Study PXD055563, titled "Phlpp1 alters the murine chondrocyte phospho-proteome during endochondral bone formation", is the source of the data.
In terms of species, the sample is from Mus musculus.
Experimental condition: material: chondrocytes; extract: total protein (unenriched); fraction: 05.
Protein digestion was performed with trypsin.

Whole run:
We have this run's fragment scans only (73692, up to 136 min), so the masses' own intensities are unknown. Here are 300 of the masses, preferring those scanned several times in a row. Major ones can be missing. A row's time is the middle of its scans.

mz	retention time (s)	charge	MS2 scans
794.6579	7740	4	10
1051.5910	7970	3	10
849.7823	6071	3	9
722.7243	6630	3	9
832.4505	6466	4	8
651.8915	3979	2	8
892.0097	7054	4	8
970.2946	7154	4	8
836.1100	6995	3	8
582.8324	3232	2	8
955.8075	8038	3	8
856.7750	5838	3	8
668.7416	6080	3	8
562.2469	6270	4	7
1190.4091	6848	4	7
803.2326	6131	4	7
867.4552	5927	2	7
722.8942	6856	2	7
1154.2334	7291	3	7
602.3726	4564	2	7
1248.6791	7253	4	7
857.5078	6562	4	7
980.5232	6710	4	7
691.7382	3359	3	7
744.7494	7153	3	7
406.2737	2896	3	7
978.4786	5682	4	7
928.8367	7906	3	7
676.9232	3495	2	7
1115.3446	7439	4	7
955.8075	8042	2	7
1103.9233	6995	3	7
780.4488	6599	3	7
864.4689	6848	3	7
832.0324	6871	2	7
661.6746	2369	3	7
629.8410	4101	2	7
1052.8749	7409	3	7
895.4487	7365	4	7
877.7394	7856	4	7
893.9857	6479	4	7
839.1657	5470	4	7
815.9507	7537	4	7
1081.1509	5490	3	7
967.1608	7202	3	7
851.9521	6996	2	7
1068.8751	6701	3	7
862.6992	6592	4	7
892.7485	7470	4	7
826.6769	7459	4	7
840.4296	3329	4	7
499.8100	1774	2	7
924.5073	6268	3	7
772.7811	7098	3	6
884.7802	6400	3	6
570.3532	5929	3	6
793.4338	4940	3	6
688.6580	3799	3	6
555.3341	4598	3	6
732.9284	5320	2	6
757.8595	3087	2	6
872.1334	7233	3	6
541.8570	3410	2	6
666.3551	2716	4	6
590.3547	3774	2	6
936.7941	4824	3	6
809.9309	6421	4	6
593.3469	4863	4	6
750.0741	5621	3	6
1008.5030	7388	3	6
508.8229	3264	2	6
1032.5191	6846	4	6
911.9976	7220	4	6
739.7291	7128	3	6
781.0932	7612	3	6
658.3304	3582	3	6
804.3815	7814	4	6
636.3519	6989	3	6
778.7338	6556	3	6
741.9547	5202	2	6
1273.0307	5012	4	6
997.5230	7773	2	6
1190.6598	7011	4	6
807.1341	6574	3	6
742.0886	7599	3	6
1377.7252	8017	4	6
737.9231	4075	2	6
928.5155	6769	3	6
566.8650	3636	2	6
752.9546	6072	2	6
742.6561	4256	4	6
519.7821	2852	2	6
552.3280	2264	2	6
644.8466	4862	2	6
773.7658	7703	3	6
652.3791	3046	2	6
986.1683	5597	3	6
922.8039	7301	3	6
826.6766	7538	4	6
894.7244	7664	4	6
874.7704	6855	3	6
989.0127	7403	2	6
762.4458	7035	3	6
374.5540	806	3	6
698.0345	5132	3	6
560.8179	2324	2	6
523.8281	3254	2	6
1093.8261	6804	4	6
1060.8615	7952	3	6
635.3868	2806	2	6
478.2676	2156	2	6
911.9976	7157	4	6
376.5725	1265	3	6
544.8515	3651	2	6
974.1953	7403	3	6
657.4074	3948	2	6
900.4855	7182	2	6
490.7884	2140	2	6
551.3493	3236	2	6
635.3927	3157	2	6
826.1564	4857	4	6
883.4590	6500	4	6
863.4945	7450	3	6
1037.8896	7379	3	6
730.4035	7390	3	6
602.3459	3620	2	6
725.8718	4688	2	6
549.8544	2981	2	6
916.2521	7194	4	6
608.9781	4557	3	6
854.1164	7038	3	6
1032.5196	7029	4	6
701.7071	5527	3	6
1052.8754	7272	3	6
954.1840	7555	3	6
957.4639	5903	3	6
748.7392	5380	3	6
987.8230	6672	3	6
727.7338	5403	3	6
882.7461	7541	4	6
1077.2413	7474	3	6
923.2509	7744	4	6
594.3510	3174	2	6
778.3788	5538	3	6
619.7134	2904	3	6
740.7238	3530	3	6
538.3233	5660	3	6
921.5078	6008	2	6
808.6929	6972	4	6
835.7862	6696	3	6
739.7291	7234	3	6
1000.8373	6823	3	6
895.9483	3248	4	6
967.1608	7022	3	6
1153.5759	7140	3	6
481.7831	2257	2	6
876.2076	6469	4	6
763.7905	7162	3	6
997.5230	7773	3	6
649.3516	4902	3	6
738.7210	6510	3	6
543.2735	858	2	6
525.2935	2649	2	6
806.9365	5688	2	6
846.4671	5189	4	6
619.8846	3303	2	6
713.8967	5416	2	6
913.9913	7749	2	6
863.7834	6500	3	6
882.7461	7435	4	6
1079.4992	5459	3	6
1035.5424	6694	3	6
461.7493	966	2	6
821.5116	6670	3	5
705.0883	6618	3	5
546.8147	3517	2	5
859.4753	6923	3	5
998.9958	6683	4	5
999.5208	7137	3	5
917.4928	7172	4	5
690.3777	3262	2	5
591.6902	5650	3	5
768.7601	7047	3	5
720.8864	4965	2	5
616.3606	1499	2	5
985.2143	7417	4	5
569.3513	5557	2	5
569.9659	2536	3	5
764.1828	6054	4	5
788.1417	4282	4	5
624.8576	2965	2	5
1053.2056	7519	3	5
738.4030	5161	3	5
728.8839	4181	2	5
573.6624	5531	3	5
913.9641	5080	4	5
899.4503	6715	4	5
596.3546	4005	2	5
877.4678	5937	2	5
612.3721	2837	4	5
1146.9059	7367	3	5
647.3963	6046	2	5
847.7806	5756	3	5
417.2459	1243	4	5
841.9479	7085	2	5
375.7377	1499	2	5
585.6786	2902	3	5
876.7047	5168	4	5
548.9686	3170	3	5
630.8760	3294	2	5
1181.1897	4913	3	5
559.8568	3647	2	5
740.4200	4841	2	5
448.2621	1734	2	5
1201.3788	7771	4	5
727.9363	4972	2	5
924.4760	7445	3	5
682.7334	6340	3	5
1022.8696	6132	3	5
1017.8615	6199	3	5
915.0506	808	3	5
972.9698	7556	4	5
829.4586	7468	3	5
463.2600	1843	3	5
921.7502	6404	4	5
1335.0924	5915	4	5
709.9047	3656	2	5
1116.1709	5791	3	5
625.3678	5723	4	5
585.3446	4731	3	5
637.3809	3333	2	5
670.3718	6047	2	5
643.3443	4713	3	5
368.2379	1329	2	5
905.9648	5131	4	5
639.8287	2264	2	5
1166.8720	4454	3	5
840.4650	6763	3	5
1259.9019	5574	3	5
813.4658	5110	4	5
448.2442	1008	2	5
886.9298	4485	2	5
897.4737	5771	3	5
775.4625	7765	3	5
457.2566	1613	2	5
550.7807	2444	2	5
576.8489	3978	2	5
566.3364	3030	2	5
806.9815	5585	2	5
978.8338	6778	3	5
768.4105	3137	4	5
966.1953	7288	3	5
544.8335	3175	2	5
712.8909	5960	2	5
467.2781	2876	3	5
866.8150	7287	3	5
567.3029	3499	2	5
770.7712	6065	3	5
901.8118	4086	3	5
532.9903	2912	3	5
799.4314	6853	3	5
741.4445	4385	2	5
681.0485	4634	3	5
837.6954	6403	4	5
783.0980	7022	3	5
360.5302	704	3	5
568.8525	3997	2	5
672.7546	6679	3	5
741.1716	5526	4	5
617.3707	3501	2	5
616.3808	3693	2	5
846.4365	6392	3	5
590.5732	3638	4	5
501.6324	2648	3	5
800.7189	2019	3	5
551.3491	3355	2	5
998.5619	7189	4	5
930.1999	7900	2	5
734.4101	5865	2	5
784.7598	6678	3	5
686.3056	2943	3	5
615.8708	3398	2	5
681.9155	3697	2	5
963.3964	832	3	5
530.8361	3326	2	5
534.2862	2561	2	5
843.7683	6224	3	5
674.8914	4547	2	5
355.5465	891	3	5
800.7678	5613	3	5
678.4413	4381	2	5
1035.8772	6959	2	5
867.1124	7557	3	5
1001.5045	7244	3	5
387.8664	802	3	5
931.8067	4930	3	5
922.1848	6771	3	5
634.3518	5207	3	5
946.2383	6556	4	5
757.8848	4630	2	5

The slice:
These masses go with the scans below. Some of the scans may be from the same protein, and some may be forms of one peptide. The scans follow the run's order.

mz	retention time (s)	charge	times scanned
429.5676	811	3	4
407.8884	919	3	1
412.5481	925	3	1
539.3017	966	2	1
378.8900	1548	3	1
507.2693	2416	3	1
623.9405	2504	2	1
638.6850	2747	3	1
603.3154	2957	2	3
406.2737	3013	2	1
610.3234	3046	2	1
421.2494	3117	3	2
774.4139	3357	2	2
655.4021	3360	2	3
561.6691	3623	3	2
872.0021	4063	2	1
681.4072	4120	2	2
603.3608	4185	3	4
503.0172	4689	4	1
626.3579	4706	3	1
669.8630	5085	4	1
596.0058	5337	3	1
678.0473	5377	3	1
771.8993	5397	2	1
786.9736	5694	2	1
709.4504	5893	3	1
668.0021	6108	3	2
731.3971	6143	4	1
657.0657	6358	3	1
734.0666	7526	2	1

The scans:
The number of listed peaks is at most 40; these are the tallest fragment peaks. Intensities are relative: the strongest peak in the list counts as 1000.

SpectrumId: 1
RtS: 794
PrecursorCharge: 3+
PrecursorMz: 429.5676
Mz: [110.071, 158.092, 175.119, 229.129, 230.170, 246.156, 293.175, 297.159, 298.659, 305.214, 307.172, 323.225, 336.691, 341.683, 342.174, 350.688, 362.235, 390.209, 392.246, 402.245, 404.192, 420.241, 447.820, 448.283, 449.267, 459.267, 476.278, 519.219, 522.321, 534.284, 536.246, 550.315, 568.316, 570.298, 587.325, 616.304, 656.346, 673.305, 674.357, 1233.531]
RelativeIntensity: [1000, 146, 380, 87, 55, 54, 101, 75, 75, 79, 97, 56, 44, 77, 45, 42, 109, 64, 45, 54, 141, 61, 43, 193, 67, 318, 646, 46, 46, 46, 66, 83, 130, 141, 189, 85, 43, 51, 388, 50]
Ion assignments: y1 +R 175.119, y2 +A 246.156, y4 +GV 402.245, y5 +G 459.267, y6 +Q 587.325, y7 +S 674.357, b1 +[TMTpro]-G 362.235, b2 +N 476.278, b3²⁺ +H 307.172, b4²⁺ +S 350.688, y1-NH3 158.092, y2-NH3 229.129, y6-NH3 570.298, y7-H2O 656.346, b3-NH3²⁺ 298.659, b4-H2O²⁺ 341.683, b4-NH3²⁺ 342.174, a2 448.283, imm(H) 110.071, intact tag 305.214
Proposed sequence: [TMTpro]-GNHSQGGVAR, probability 0.99
Source protein: NEDD4-binding protein 2-like 2 (N4bp2, F8VQG7)

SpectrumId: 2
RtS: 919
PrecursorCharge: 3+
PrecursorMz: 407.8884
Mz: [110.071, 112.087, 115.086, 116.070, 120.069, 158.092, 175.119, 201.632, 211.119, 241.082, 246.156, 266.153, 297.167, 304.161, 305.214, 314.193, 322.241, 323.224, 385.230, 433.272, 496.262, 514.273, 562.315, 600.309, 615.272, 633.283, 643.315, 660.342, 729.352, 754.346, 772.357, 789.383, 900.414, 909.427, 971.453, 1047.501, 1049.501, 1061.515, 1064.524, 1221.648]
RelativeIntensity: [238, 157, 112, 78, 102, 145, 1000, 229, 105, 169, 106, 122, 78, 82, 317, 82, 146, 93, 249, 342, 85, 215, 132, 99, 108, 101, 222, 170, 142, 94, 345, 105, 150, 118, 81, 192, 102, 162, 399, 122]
Ion assignments: y1 +R 175.119, y3²⁺ +AR 201.632, y4²⁺ +E 266.153, y5 +E 660.342, y6 +E 789.383, b1 +[TMTpro]-Q 433.272, b2 +E 562.315, y1-NH3 158.092, y2-NH3 314.193, y3-NH3 385.230, y4-NH3 514.273, y5-NH3 643.315, y6-NH3 772.357, p 1221.648, imm(R-NH3) 112.087, intact tag 305.214
Proposed sequence: [TMTpro]-QEEEARR, probability 0.99
Source protein: 26S proteasome non-ATPase regulatory subunit 4 (Psmd4, O35226) (or a close relative)

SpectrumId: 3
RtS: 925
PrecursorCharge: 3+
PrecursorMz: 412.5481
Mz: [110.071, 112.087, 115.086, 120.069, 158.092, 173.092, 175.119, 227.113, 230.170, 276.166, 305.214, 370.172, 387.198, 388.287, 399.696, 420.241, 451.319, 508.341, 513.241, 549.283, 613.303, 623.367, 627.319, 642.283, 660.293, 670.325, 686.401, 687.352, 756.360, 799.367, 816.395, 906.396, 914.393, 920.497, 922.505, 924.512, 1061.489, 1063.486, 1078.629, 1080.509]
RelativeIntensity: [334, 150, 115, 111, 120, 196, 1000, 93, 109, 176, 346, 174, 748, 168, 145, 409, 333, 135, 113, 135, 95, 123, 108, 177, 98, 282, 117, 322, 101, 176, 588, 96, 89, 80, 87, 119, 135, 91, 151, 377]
Ion assignments: y1 +R 175.119, y3 +PD 387.198, y6 +GSR 687.352, y7 +E 816.395, b1 +[TMTpro]-D 420.241, b2 +E 549.283, y1-NH3 158.092, y3-NH3 370.172, y5-NH3 613.303, y6-NH3 670.325, y7-NH3 799.367, y7-H2O²⁺ 399.696, imm(R-NH3) 112.087, intact tag 305.214
Proposed sequence: [TMTpro]-DEGSRPDR, probability 0.98
Source protein: Aspartate--tRNA ligase, mitochondrial (Dars2, Q8BIP0)

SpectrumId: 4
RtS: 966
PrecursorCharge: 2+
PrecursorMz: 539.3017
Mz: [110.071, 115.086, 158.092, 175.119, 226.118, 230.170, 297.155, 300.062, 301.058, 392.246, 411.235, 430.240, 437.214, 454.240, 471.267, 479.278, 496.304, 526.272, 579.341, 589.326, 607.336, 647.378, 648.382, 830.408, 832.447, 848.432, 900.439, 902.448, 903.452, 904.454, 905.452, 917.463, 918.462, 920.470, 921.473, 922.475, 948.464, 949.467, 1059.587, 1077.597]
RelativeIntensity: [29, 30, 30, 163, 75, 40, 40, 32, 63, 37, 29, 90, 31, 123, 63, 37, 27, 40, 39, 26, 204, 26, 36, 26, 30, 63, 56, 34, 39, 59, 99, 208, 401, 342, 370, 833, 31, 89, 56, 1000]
Ion assignments: y1 +R 175.119, y4 +QPA 471.267, b1 +[TMTpro]-S 392.246, b2 +S 479.278, b3 +Q 607.336, b5 +QP 832.447, y1-NH3 158.092, y4-NH3 454.240, b3-H2O 589.326, a3 579.341, p 1077.597
Proposed sequence: [TMTpro]-SSQQPAR, probability 0.90
Source protein: Neuronal acetylcholine receptor subunit alpha-6 (Chrna6, Q9R0W9)

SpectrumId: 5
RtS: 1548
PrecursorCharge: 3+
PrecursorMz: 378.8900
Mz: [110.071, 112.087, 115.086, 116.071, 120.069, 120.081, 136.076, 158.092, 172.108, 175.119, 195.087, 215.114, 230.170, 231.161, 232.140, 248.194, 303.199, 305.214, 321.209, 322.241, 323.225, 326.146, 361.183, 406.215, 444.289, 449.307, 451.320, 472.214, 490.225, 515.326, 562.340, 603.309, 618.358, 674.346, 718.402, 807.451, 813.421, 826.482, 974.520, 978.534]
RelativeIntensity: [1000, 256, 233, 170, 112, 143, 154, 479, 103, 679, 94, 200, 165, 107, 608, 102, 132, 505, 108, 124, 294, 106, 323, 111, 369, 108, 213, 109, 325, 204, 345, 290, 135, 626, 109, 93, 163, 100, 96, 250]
Ion assignments: y1 +R 175.119, y2 +G 232.140, y3 +E 361.183, y4 +E 490.225, y5 +L 603.309, y6 +A 674.346, b1²⁺ +[TMTpro]-R 231.161, b3²⁺ +AL 323.225, y1-NH3 158.092, y2-NH3 215.114, y4-H2O 472.214, b2-NH3 515.326, imm(R-NH3) 112.087, intact tag 305.214
Proposed sequence: [TMTpro]-RALEEGR, probability 0.85 or [TMTpro]-RAIEEGR, probability 0.15
Mass alone cannot separate the I and L versions.
Source protein: Branched-chain-amino-acid aminotransferase, mitochondrial (Bcat2, O35855) (or a close relative)

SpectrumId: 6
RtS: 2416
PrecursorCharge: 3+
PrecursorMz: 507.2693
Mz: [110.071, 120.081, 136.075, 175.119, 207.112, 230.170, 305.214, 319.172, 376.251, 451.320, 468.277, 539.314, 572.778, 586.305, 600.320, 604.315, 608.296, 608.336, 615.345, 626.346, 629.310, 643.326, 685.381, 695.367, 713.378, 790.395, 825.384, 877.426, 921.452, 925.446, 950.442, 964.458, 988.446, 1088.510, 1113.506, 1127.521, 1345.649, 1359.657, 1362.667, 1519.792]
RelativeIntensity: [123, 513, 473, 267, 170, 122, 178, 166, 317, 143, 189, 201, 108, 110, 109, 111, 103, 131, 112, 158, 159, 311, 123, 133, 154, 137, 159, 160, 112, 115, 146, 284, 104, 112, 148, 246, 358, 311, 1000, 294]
Ion assignments: y1 +R 175.119, y3 +GS 319.172, y11²⁺ 572.778, b1 +[TMTpro]-A 376.251, b2 +Y 539.314, b3 +S 626.346, b4 +S 713.378, y6-NH3 586.305, y7-NH3 643.326, y8-NH3 790.395, y9-NH3 877.426, y10-NH3 964.458, y11-NH3 1127.521, b3-H2O 608.336, b4-H2O 695.367, a4 685.381, p 1519.792, imm(F) 120.081, imm(Y) 136.075, intact tag 305.214
Proposed sequence: [TMTpro]-AYSSFGGGR[Methyl]GSR, probability 0.85
Source protein: Eukaryotic translation initiation factor 4H (Eif4h, Q9WUK2)

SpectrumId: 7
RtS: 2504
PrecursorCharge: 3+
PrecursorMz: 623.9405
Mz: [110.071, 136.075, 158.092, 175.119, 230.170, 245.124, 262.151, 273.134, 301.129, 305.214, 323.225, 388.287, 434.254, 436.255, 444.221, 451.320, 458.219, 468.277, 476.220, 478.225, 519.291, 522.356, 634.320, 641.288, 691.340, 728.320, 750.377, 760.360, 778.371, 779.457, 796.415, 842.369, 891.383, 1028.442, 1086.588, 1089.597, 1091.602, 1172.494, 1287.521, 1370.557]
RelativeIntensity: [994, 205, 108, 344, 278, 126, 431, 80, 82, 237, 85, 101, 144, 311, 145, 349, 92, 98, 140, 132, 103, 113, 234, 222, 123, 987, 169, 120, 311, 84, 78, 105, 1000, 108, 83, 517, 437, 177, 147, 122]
Ion assignments: y1 +R 175.119, y2 +S 262.151, y4 +SE 478.225, y5 +Y 641.288, y6 +S 728.320, y7 +Y 891.383, y8 +H 1028.442, y10 +GS 1172.494, y11 +N[Deamidated] 1287.521, b1 +[TMTpro]-M 436.255, b5 842.369, y1-NH3 158.092, y2-NH3 245.124, y12-CH4SO 1370.557, b2-CH4SO 519.291, b3-CH4SO 634.320, b4-CH4SO 691.340, b5-CH4SO 778.371, int(HY-CO) 273.134, int(HY) 301.129, imm(H) 110.071, imm(Y) 136.075, intact tag 305.214
Proposed sequence: [TMTpro]-MM[Oxidation]N[Deamidated]GSHYSYSESR, probability 0.95
Source protein: Parkinson disease protein 7 homolog (Park7, Q99LX0)

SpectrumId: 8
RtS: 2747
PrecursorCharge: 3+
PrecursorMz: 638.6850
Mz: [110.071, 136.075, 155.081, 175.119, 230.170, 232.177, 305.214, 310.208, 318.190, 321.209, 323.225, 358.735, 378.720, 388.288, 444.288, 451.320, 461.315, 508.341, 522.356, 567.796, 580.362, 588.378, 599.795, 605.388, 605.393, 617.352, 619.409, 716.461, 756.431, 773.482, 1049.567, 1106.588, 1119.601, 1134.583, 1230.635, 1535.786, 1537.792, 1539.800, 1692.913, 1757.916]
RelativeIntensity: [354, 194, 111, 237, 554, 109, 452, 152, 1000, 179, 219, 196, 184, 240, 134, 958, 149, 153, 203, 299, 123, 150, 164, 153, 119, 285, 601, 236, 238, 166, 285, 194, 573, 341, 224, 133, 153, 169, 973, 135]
Ion assignments: y1 +K[TMTpro] 451.320, y2 +A 522.356, y3 +P 619.409, y3²⁺ 310.208, y4 +P 716.461, y4²⁺ 358.735, y5 +G 773.482, b1 +[TMTpro]-R 461.315, b8²⁺ 599.795, b4-CH4SO 756.431, b8-CH4SO 1134.583, p-CH4SO³⁺ 617.352, imm(Y) 136.075, intact tag 305.214
Proposed sequence: [TMTpro]-RPM[Oxidation]DGTYGPPAK[TMTpro], probability 0.99
Source protein: AT-rich interactive domain-containing protein 1A (Arid1a, A2BH40)

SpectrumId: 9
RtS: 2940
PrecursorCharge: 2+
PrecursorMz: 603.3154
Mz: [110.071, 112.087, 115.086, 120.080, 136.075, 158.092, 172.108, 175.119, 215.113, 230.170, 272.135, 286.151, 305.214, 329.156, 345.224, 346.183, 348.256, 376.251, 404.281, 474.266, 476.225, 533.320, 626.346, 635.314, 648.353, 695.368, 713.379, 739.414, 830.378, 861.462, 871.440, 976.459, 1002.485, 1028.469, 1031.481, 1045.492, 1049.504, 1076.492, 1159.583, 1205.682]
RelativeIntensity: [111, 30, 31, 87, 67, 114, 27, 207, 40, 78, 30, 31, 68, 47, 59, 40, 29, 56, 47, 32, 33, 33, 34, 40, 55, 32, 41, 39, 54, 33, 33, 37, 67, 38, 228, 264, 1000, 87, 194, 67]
Relative to scan 6, this peptide measures about 314.17 Da lighter. The peaks in common include that scan's b1, b3, b4 and y1.
Ion assignments: y1 +R 175.119, y4 +GGG 346.183, y8 830.378, b1 +[TMTpro]-A 376.251, b3 +YS 626.346, b4 +S 713.379, y1-NH3 158.092, y2-NH3 215.113, y3-NH3 272.135, y4-NH3 329.156, y5-NH3 476.225, b4-H2O 695.368, a1 348.256, imm(R-NH3) 112.087, imm(F) 120.080, imm(Y) 136.075, intact tag 305.214
Proposed sequence: [TMTpro]-AYSSFGGGR, probability 0.99
Source protein: Eukaryotic translation initiation factor 4H (Eif4h, Q9WUK2)

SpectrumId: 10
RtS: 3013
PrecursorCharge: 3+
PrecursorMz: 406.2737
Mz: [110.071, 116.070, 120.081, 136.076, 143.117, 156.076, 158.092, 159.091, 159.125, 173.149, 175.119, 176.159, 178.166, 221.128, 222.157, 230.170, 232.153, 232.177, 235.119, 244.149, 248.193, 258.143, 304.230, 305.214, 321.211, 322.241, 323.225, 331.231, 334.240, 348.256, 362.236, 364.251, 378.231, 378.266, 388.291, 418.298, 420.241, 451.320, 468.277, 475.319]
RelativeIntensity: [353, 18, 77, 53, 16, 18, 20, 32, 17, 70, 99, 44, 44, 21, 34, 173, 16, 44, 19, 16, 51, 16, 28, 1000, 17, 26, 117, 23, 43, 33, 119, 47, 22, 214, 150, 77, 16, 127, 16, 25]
Ion assignments: nothing assigned
Proposed sequence: no reliable match

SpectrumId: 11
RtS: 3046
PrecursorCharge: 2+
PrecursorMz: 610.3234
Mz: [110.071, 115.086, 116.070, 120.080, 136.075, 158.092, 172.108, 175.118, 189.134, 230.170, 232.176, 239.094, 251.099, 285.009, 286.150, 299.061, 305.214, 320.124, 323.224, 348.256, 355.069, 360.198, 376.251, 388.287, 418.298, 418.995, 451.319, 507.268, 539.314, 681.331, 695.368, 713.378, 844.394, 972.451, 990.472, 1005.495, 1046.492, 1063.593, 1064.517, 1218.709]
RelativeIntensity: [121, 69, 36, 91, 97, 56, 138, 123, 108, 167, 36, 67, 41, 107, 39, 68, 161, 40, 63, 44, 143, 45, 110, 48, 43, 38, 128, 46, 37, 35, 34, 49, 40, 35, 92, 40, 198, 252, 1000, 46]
Relative to scan 9, this peptide measures about 14.02 Da heavier. The peaks in common include that scan's b1 and b4. Moved by the same mass: scan 9's y1 to 189.134, y4 to 360.198, y8 to 844.394.
Ion assignments: y1 +R[Methyl] 189.134, y4 +GGG 360.198, y5 +F 507.268, y7 +SS 681.331, y8 +Y 844.394, b1 +[TMTpro]-A 376.251, b2 +Y 539.314, b4 +SS 713.378, y1-NH3 172.108, y3-NH3 286.150, b4-H2O 695.368, a1 348.256, imm(F) 120.080, imm(Y) 136.075, intact tag 305.214
Proposed sequence: [TMTpro]-AYSSFGGGR[Methyl], probability 0.85
Source protein: Eukaryotic translation initiation factor 4H (Eif4h, Q9WUK2)

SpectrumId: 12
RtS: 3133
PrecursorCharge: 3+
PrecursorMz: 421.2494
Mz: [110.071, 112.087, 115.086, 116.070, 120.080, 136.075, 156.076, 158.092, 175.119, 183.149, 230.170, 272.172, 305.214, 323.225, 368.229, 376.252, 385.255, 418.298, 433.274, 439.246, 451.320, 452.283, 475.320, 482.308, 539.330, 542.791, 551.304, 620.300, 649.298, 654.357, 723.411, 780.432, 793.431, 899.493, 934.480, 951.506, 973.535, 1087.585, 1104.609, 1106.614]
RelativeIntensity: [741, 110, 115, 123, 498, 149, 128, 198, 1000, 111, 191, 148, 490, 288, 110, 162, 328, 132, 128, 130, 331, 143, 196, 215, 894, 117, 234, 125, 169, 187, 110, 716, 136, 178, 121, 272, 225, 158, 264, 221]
Ion assignments: y1 +R 175.119, y3 +PL 385.255, y4 +P 482.308, y5 +G 539.330, y6 +D 654.357, b1 +[TMTpro]-F 452.283, b3 +RD 723.411, b4 +G 780.432, b5²⁺ +P 439.246, y1-NH3 158.092, y3-NH3 368.229, y7-NH3 793.431, imm(R-NH3) 112.087, imm(F) 120.080, intact tag 305.214
Proposed sequence: [TMTpro]-FRDGPPLR, probability 0.99
Source protein: Eukaryotic translation initiation factor 4H (Eif4h, Q9WUK2)

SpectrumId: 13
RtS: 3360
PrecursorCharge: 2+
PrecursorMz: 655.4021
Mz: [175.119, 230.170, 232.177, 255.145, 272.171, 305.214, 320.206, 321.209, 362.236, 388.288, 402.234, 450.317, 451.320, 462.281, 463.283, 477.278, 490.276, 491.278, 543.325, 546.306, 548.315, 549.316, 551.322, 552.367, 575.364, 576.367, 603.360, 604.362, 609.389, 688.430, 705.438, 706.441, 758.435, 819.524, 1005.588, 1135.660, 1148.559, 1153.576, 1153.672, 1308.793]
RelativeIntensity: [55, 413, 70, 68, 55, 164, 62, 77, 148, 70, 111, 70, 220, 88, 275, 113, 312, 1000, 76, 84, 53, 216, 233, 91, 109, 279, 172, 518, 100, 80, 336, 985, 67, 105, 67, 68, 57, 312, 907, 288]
Ion assignments: y1 +K[TMTpro] 451.320, y2 +T 552.367, y3 +G 609.389, y4 +P 706.441, y5 +L 819.524, b1 +[TMTpro]-G 362.236, b2 +E 491.278, b3 +L 604.362, b5 +PG 758.435, y4-H2O 688.430, a2 463.283, a3 576.367, intact tag 305.214
Proposed sequence: [TMTpro]-GELPGTK[TMTpro], probability 0.99
Source protein: Prolyl 4-hydroxylase subunit alpha-2 (P4ha2, Q60716)

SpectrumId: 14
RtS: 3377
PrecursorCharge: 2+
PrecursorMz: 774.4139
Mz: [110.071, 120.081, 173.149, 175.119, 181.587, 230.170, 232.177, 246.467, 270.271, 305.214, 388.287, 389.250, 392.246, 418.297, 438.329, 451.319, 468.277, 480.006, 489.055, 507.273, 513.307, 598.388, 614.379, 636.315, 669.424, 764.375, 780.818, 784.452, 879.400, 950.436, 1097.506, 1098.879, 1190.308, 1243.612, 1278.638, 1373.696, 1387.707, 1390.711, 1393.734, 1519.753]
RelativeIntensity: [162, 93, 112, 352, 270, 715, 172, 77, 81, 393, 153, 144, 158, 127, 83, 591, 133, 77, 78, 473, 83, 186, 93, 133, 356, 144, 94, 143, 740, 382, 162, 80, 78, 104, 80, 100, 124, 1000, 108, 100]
Ion assignments: y1 +K[TMTpro] 451.319, y2 +F 598.388, y3 +A 669.424, y4 +D 784.452, b1 +[TMTpro]-S 392.246, b2 +D 507.273, b3 +E 636.315, b4 +Q 764.375, b5 +D 879.400, b6 +A 950.436, b7 +F 1097.506, imm(F) 120.081, intact tag 305.214
Proposed sequence: [TMTpro]-SDEQDAFK[TMTpro], probability 0.99
Source protein: a variant or close relative of Prolyl 4-hydroxylase subunit alpha-2 (P4ha2, Q60716)

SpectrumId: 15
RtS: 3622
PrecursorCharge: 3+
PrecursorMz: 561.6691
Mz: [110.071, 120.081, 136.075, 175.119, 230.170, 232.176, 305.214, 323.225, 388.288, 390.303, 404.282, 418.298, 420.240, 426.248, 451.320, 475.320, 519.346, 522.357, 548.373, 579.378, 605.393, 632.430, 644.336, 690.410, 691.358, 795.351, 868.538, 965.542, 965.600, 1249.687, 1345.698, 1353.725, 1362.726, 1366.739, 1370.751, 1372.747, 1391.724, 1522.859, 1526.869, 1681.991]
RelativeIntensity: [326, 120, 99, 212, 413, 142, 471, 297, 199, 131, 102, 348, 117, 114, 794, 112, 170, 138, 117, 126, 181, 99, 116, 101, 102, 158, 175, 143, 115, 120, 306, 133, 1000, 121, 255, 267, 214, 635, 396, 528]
Ion assignments: y1 +K[TMTpro] 451.320, y4²⁺ +ERD 426.248, b1 +[TMTpro]-L 418.298, b2 +T 519.346, b3 +I 632.430, a1 390.303, intact tag 305.214
Proposed sequence: [TMTpro]-LTIAEERDK[TMTpro], probability 0.99
Source protein: Small ribosomal subunit protein eS4 (Rps4x, P62702)

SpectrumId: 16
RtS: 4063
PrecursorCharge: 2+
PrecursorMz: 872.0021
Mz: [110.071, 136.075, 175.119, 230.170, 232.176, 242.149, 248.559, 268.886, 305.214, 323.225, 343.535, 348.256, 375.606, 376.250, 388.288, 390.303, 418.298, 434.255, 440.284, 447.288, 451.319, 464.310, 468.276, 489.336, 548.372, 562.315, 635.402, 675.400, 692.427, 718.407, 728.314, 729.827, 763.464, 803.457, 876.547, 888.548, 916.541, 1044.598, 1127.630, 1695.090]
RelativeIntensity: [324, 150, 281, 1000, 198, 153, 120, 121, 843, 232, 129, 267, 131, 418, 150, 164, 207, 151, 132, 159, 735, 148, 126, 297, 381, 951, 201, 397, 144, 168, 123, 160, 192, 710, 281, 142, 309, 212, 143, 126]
Ion assignments: y1 +K[TMTpro] 451.319, b1 +[TMTpro]-A 376.250, b2 +A 447.288, b3 +D 562.315, b4 +L 675.400, b5 +Q 803.457, b6 +I 916.541, b7 +Q 1044.598, y3-CH4SO 635.402, y4-CH4SO 763.464, y5-CH4SO 876.547, b8-CH4SO 1127.630, a1 348.256, a6 888.548, intact tag 305.214
Proposed sequence: [TMTpro]-AADLQIQM[Oxidation]TK[TMTpro], probability 0.99
Source protein: Branched-chain-amino-acid aminotransferase, mitochondrial (Bcat2, O35855)

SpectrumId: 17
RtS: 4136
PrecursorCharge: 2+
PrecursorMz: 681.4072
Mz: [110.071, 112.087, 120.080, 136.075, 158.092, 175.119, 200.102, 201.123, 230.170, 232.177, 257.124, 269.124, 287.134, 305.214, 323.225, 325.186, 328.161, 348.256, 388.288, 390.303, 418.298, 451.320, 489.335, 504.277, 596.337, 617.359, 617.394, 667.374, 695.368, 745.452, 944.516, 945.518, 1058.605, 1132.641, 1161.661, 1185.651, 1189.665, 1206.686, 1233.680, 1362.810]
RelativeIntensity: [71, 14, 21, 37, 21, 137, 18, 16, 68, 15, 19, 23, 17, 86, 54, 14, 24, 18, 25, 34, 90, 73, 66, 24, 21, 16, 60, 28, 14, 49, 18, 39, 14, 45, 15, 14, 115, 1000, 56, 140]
Ion assignments: y1 +R 175.119, y4 +TVE 504.277, y5 +L 617.359, y8 +AQQ 944.516, b1 +[TMTpro]-L 418.298, b2 +A 489.335, b3 +Q 617.394, b4 +Q 745.452, y1-NH3 158.092, y2-NH3 287.134, a1 390.303, int(AQQ) 328.161, imm(R-NH3) 112.087, intact tag 305.214
Proposed sequence: [TMTpro]-LAQQLTVER, probability 0.99
Source protein: Protein Noxp20 (Fam114a1, Q9D281)

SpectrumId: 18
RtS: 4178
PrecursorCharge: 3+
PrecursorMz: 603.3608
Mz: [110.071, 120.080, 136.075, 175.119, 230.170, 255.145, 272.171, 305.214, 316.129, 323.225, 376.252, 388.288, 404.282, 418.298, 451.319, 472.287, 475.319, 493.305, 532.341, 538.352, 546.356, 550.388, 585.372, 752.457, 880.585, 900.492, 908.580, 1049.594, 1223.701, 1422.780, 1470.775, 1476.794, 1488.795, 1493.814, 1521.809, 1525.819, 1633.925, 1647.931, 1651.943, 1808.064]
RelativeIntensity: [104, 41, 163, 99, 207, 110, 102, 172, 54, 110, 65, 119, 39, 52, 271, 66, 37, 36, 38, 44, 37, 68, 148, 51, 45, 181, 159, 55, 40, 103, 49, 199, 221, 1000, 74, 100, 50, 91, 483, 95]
Ion assignments: y1 +R 175.119, y2 +P 272.171, y4 +SL 472.287, y5 +I 585.372, y7 +PW[Dioxidation] 900.492, b3 +[TMTpro]-GNK[TMTpro] 908.580, b5 +PW[Dioxidation] 1223.701, y2-NH3 255.145, a3 880.585, p 1808.064, intact tag 305.214
Proposed sequence: [TMTpro]-GNK[TMTpro]PW[Dioxidation]ISLPR, probability 0.90
Source protein: Small ribosomal subunit protein eS4 (Rps4x, P62702)

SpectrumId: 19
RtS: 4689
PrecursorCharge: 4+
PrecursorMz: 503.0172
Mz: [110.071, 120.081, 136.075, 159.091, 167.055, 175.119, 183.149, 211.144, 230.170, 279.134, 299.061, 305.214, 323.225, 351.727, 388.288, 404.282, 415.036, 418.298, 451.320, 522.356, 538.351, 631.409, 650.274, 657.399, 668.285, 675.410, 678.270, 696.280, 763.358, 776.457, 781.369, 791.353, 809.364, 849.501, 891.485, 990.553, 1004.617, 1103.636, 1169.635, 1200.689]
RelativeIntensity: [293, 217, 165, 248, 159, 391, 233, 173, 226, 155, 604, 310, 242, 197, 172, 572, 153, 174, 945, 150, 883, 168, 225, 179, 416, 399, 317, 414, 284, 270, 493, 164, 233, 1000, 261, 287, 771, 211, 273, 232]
Ion assignments: nothing assigned
Proposed sequence: not identified

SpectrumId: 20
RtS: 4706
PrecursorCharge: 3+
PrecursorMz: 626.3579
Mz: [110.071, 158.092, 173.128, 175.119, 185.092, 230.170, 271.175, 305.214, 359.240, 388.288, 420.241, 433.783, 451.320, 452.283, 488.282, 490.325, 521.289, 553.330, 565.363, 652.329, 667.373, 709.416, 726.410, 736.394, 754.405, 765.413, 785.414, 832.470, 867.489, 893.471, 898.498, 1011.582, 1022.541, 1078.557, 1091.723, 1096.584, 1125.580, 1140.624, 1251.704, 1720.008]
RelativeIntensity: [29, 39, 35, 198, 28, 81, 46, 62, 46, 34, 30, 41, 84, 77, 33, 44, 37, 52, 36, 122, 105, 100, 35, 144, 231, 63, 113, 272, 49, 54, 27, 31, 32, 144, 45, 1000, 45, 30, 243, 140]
Ion assignments: y1 +K[TMTpro] 451.320, y2 +N 565.363, y4 +GS 709.416, b1 +[TMTpro]-F 452.283, b2 +T 553.330, b3 +N 667.373, b4 +S 754.405, b5 +L 867.489, b4-H2O 736.394, a4 726.410, intact tag 305.214
Proposed sequence: [TMTpro]-FTNSLTTVGSNK[TMTpro], probability 0.99
Source protein: Protein Noxp20 (Fam114a1, Q9D281)
Likely co-fragmented peptide: [TMTpro]-K[TMTpro]ELIPAEEALR, charge 3, m/z 626.38; its peaks: y1 175.119, y3 359.240, y4 488.282, y7 785.414, y8 898.498, y9 1011.582, y10 1140.624

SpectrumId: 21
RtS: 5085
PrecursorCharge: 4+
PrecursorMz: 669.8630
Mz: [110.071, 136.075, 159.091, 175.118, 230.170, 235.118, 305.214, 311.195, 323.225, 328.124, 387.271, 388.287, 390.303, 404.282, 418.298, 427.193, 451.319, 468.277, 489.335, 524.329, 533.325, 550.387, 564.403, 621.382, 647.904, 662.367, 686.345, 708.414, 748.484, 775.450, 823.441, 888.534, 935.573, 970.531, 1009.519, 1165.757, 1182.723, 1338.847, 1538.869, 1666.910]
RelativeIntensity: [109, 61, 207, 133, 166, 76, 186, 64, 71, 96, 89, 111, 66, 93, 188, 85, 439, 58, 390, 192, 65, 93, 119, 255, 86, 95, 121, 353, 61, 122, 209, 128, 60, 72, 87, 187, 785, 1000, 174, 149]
Ion assignments: y1 +R 175.118, y3 +IV 387.271, y4 +H 524.329, y5 +P 621.382, y5²⁺ 311.195, y6 +S 708.414, y7 +D 823.441, y8 +W 1009.519, b1 +[TMTpro]-I 418.298, b2 +A 489.335, b5 +PFK[TMTpro] 1165.757, b6²⁺ +E 647.904, b8 +ED 1538.869, a1 390.303, imm(H) 110.071, imm(W) 159.091, intact tag 305.214
Proposed sequence: [TMTpro]-IAPFK[TMTpro]EEDEWDSPHIVR, probability 0.99
Source protein: Prolyl 4-hydroxylase subunit alpha-2 (P4ha2, Q60716)

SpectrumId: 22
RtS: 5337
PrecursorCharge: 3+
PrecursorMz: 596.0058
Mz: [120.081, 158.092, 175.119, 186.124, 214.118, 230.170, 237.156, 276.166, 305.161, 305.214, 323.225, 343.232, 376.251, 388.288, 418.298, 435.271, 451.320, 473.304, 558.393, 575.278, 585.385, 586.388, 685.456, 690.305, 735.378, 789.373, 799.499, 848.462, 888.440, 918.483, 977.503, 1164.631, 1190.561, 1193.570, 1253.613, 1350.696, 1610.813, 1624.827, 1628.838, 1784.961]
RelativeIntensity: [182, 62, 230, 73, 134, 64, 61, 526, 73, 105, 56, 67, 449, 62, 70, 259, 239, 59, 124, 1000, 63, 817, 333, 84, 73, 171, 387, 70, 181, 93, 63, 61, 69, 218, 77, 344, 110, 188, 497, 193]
Ion assignments: y1 +R 175.119, y2 +T 276.166, y5 +PSD 575.278, y6 +D 690.305, y7 +V 789.373, y8 +V 888.440, b1 +[TMTpro]-A 376.251, b2 +P 473.304, b3 +I 586.388, b4 +V 685.456, b5 +N 799.499, y1-NH3 158.092, a3 558.393, int(VN-CO) 186.124, int(VN) 214.118, intact tag 305.214
Proposed sequence: [TMTpro]-APIVNVVVDPSDTR, probability 0.99
Source protein: Non-SMC condensin I complex, subunit G (Ncapg, E9PWG6)
Likely co-fragmented peptide: [TMTpro]-ARFEELNADLFR, charge 3, m/z 595.66; its peaks: y3 435.271, y6 735.378, y7 848.462, y8 977.503, b7 1164.631, y10 1253.613, b9 1350.696

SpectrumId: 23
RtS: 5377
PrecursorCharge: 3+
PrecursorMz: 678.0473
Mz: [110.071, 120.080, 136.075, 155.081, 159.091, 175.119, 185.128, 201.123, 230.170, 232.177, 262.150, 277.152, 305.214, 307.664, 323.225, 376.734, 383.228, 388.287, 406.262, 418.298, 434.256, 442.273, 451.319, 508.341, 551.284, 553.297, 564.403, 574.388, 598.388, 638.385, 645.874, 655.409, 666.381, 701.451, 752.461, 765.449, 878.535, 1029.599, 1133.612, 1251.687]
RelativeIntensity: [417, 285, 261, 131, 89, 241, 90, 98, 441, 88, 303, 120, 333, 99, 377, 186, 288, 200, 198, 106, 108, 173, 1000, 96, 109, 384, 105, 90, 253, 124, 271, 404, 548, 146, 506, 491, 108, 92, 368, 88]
Ion assignments: y1 +K[TMTpro] 451.319, y2 +F 598.388, y3 +G 655.409, y4 +P 752.461, y4²⁺ 376.734, b1 +[TMTpro]-T 406.262, b2 +M[Oxidation] 553.297, b3 +I 666.381, b4 +V 765.449, b5 +L 878.535, b4-CH4SO 701.451, a3 638.385, int(PG) 155.081, int(LA) 185.128, imm(F) 120.080, intact tag 305.214
Proposed sequence: [TMTpro]-TM[Oxidation]IVLAESDPGFK[TMTpro], probability 0.99
Source protein: Protein Noxp20 (Fam114a1, Q9D281)

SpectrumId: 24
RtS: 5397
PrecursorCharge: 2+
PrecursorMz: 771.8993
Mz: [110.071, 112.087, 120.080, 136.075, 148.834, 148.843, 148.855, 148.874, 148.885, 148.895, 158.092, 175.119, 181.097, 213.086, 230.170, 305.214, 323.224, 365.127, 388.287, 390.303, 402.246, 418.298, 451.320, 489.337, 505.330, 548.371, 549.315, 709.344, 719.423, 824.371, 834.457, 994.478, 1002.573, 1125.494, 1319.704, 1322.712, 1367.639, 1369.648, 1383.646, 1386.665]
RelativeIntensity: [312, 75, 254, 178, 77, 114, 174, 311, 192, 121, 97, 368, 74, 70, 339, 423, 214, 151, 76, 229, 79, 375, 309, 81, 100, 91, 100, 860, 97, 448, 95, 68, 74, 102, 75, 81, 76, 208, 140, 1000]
Ion assignments: y1 +R 175.119, y4 +GLG 402.246, y5 +F 549.315, y6 +C[Carbamidomethyl] 709.344, y7 +D 824.371, y10 +SVD 1125.494, b1 +[TMTpro]-L 418.298, b2 +S 505.330, b4 +VD 719.423, b5 +D 834.457, b6 +C[Carbamidomethyl] 994.478, y1-NH3 158.092, a1 390.303, int(C[Carbamidomethyl]FG) 365.127, imm(R-NH3) 112.087, imm(F) 120.080, intact tag 305.214
Proposed sequence: [TMTpro]-LSVDDC[Carbamidomethyl]FGLGR, probability 0.99
Source protein: Prolyl 4-hydroxylase subunit alpha-2 (P4ha2, Q60716)

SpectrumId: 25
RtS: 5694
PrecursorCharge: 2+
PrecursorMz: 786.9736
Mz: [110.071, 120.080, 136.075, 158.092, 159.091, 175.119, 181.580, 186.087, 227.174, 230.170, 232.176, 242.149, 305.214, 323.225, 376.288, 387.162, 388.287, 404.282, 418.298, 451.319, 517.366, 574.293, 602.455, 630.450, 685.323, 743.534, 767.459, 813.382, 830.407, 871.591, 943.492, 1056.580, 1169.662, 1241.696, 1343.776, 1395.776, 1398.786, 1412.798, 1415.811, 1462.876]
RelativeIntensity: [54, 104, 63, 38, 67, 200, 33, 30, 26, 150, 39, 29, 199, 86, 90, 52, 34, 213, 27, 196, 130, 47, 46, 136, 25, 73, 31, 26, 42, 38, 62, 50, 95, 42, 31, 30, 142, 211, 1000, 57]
Ion assignments: y1 +R 175.119, y5 574.293, y7 +QQ 830.407, y8 +L 943.492, y9 +L 1056.580, y10 +L 1169.662, b1 +[TMTpro]-V 404.282, b2 +L 517.366, b3 +L 630.450, b4 +L 743.534, b5 +Q 871.591, y1-NH3 158.092, y3-NH3 387.162, y6-NH3 685.323, y7-NH3 813.382, a1 376.288, a3 602.455, intact tag 305.214
Proposed sequence: [TMTpro]-VLLLQQGLNDR, probability 0.99
Source protein: Non-SMC condensin I complex, subunit G (Ncapg, E9PWG6)

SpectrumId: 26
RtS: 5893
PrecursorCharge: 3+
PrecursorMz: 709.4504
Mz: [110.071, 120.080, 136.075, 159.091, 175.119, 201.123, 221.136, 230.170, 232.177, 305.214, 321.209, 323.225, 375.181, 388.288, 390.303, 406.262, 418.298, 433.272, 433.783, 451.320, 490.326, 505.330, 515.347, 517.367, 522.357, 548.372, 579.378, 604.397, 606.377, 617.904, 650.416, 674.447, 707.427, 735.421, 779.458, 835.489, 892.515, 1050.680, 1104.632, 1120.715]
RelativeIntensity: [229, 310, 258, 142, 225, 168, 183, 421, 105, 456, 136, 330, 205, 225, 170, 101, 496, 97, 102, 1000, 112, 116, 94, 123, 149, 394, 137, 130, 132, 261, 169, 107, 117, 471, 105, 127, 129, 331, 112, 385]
Ion assignments: y1 +K[TMTpro] 451.320, y2 +Q 579.378, y3 +A 650.416, y4 +E 779.458, b2²⁺ +[TMTpro]-K[TMTpro]E 433.783, b3²⁺ +L 490.326, b4 +A 1050.680, b6²⁺ +AL 617.904, b7²⁺ +L 674.447, intact tag 305.214
Proposed sequence: [TMTpro]-K[TMTpro]ELAALLEAQK[TMTpro], probability 0.99
Source protein: Serine/threonine-protein kinase TAO2 (Taok2, Q6ZQ29)

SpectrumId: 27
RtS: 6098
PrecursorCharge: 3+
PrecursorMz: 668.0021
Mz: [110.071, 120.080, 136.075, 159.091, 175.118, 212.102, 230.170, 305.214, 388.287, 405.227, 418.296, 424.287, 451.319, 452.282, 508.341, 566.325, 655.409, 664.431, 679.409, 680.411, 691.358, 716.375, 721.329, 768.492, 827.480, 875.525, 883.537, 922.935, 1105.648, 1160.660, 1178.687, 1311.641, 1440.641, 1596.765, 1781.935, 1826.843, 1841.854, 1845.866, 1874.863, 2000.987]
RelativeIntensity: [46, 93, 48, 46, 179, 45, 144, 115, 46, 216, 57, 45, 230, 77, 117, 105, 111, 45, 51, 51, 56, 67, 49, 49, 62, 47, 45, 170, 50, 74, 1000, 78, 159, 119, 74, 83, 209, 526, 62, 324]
Ion assignments: y1 +R 175.118, y3 +VM 405.227, y6 +PVD 716.375, y11 1311.641, b4 691.358, intact tag 305.214
Proposed sequence: [TMTpro]-GAEEMETVIPVDVMR plus a sodium ion in place of a proton (+21.982 Da), site not determined, probability 0.40
Source protein: Parkinson disease protein 7 homolog (Park7, Q99LX0), if the peptide is right

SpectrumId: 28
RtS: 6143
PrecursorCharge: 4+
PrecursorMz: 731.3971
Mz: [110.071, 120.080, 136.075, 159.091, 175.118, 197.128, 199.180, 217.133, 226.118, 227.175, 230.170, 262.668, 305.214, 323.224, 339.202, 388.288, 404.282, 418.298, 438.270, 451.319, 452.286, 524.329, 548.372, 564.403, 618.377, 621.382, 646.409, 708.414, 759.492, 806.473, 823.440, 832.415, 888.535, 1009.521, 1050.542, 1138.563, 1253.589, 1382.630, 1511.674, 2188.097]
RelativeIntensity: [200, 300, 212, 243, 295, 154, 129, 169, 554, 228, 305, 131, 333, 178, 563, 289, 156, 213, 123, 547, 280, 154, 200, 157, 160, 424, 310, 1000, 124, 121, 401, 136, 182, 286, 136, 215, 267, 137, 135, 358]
Relative to scan 21, the neutral mass is about 246.14 Da heavier. The peaks in common include scan 21's y1, y4, y5, y6, y7 and y8.
Ion assignments: y1 +R 175.118, y4 +HIV 524.329, y4²⁺ 262.668, y5 +P 621.382, y6 +S 708.414, y7 +D 823.440, y8 +W 1009.521, y9 +E 1138.563, y10 +D 1253.589, y11 +E 1382.630, y12 +E 1511.674, y15 +PFK[TMTpro] 2188.097, b2 +VP 197.128, b4 +QL 438.270, int(LL-CO) 199.180, int(PQ) 226.118, int(LL) 227.175, int(PQL) 339.202, int(PQLL) 452.286, int(PFK[TMTpro]E) 806.473, int(PFK[TMTpro]EED) 1050.542, imm(H) 110.071, imm(F) 120.080, imm(W) 159.091, intact tag 305.214
Proposed sequence: VPQLLIAPFK[TMTpro]EEDEWDSPHIVR, probability 0.99
Source protein: Prolyl 4-hydroxylase subunit alpha-2 (P4ha2, Q60716)

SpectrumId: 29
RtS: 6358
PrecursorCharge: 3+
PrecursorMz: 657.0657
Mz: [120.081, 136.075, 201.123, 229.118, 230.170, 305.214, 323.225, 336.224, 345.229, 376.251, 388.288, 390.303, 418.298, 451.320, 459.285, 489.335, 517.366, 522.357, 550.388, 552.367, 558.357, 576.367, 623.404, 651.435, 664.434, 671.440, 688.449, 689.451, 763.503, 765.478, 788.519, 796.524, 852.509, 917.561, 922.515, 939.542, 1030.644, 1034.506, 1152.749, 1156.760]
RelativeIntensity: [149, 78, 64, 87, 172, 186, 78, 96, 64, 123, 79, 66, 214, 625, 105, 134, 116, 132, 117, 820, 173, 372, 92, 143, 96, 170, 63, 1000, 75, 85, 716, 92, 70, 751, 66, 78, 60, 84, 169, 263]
Ion assignments: y1 +K[TMTpro] 451.320, y2 +T 552.367, y3 +V 651.435, y4 +N 765.478, y5 +S 852.509, y6 +S 939.542, b1 +[TMTpro]-A 376.251, b2 +L 489.335, b3 +S 576.367, b4 +L 689.451, b5 +V 788.519, b6 +E 917.561, b7 +L 1030.644, y6-NH3 922.515, b3-H2O 558.357, b4-H2O 671.440, int(LS) 201.123, int(VE) 229.118, intact tag 305.214
Proposed sequence: [TMTpro]-ALSLVELSSNVTK[TMTpro], probability 0.99
Source protein: Non-SMC condensin I complex, subunit G (Ncapg, E9PWG6)

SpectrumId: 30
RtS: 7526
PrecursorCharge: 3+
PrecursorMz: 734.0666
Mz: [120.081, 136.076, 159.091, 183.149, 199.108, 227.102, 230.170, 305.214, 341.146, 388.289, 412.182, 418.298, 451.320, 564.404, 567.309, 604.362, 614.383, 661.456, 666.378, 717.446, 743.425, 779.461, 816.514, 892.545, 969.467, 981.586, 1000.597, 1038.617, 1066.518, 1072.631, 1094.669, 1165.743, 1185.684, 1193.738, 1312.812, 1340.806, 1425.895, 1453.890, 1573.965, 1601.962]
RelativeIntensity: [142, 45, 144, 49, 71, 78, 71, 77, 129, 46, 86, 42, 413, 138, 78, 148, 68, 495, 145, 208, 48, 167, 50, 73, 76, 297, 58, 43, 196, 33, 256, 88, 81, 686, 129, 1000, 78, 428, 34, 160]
Ion assignments: y7 969.467, y8 +P 1066.518, b2 +[TMTpro]-FD 567.309, b3 +V 666.378, b4 +I 779.461, b5 +L 892.545, imm(F) 120.081, imm(Y) 136.076, intact tag 305.214
Proposed sequence: [TMTpro]-FDVILLEPPLEEYYR, probability 0.90
Source protein: N(6)-adenosine-methyltransferase non-catalytic subunit METTL14 (Mettl14, Q3UIK4)
Likely co-fragmented peptide: [TMTpro]-K[TMTpro]EDLVFIFWAPENAPLK[TMTpro], charge 4, m/z 733.18; its peaks: y1 451.320, y2 564.404, y3 661.456, b3 981.586, y7 1072.631, b4 1094.669, b5 1193.738, b6 1340.806, b7 1453.890

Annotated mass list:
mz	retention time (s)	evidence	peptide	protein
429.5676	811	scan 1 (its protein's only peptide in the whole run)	[TMTpro]-GNHSQGGVAR	N4bp2 (rests on one peptide)
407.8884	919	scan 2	[TMTpro]-QEEEARR	Psmd4 (or a close relative)
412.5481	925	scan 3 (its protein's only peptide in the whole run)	[TMTpro]-DEGSRPDR	Dars2 (rests on one peptide)
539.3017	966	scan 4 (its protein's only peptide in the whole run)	[TMTpro]-SSQQPAR	Chrna6 (rests on one peptide)
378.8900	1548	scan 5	[TMTpro]-RALEEGR	Bcat2 (or a close relative)
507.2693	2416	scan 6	[TMTpro]-AYSSFGGGR[Methyl]GSR	Eif4h
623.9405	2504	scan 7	[TMTpro]-MM[Oxidation]N[Deamidated]GSHYSYSESR	Park7
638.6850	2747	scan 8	[TMTpro]-RPM[Oxidation]DGTYGPPAK[TMTpro]	Arid1a
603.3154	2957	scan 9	[TMTpro]-AYSSFGGGR	Eif4h
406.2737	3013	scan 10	unknown	-
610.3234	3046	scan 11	[TMTpro]-AYSSFGGGR[Methyl]	Eif4h
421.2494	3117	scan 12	[TMTpro]-FRDGPPLR	Eif4h
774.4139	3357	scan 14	[TMTpro]-SDEQDAFK[TMTpro]	a variant or close relative of P4ha2
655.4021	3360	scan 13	[TMTpro]-GELPGTK[TMTpro]	P4ha2
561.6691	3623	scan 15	[TMTpro]-LTIAEERDK[TMTpro]	Rps4x
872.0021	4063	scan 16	[TMTpro]-AADLQIQM[Oxidation]TK[TMTpro]	Bcat2
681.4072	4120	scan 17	[TMTpro]-LAQQLTVER	Fam114a1
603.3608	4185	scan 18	[TMTpro]-GNK[TMTpro]PW[Dioxidation]ISLPR	Rps4x
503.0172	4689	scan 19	unknown	-
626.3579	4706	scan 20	[TMTpro]-FTNSLTTVGSNK[TMTpro]	Fam114a1
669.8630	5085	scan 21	[TMTpro]-IAPFK[TMTpro]EEDEWDSPHIVR	P4ha2
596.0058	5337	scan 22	[TMTpro]-APIVNVVVDPSDTR	Ncapg
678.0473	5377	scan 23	[TMTpro]-TM[Oxidation]IVLAESDPGFK[TMTpro]	Fam114a1
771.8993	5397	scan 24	[TMTpro]-LSVDDC[Carbamidomethyl]FGLGR	P4ha2
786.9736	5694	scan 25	[TMTpro]-VLLLQQGLNDR	Ncapg
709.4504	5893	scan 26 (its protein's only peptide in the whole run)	[TMTpro]-K[TMTpro]ELAALLEAQK[TMTpro]	Taok2 (rests on one peptide)
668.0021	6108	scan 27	[TMTpro]-GAEEMETVIPVDVMR with a sodium ion in place of a proton (+21.982 Da) (unlocalised) (only a guess)	Park7, if the peptide is right
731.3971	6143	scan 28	VPQLLIAPFK[TMTpro]EEDEWDSPHIVR	P4ha2
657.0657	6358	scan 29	[TMTpro]-ALSLVELSSNVTK[TMTpro]	Ncapg
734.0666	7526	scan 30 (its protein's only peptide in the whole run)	[TMTpro]-FDVILLEPPLEEYYR	Mettl14 (rests on one peptide)

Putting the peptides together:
- Scans 5 and 16: 2 peptides of Branched-chain-amino-acid aminotransferase, mitochondrial (Bcat2, O35855). These scans cover residues 34-43 and 326-332 of its 393 residues. 1 of the peptides could also come from a close relative.
- Scans 6, 9, 11 and 12: 3 peptides of Eukaryotic translation initiation factor 4H (Eif4h, Q9WUK2). These scans cover residues 11-22 and 184-191 of its 248 residues.
- Scans 13, 14, 21, 24 and 28: 5 peptides of Prolyl 4-hydroxylase subunit alpha-2 (P4ha2, Q60716) or of its close relatives.
- Scans 15 and 18: 2 peptides of Small ribosomal subunit protein eS4 (Rps4x, P62702). These scans cover residues 231-240 and 246-254 of its 263 residues.
- Scans 17, 20 and 23: 3 peptides of Protein Noxp20 (Fam114a1, Q9D281). These scans cover residues 239-251, 278-286 and 505-516 of its 569 residues.
- Scans 22, 25 and 29: 3 peptides of Non-SMC condensin I complex, subunit G (Ncapg, E9PWG6). These scans cover residues 247-257, 471-484 and 851-863 of its 1004 residues.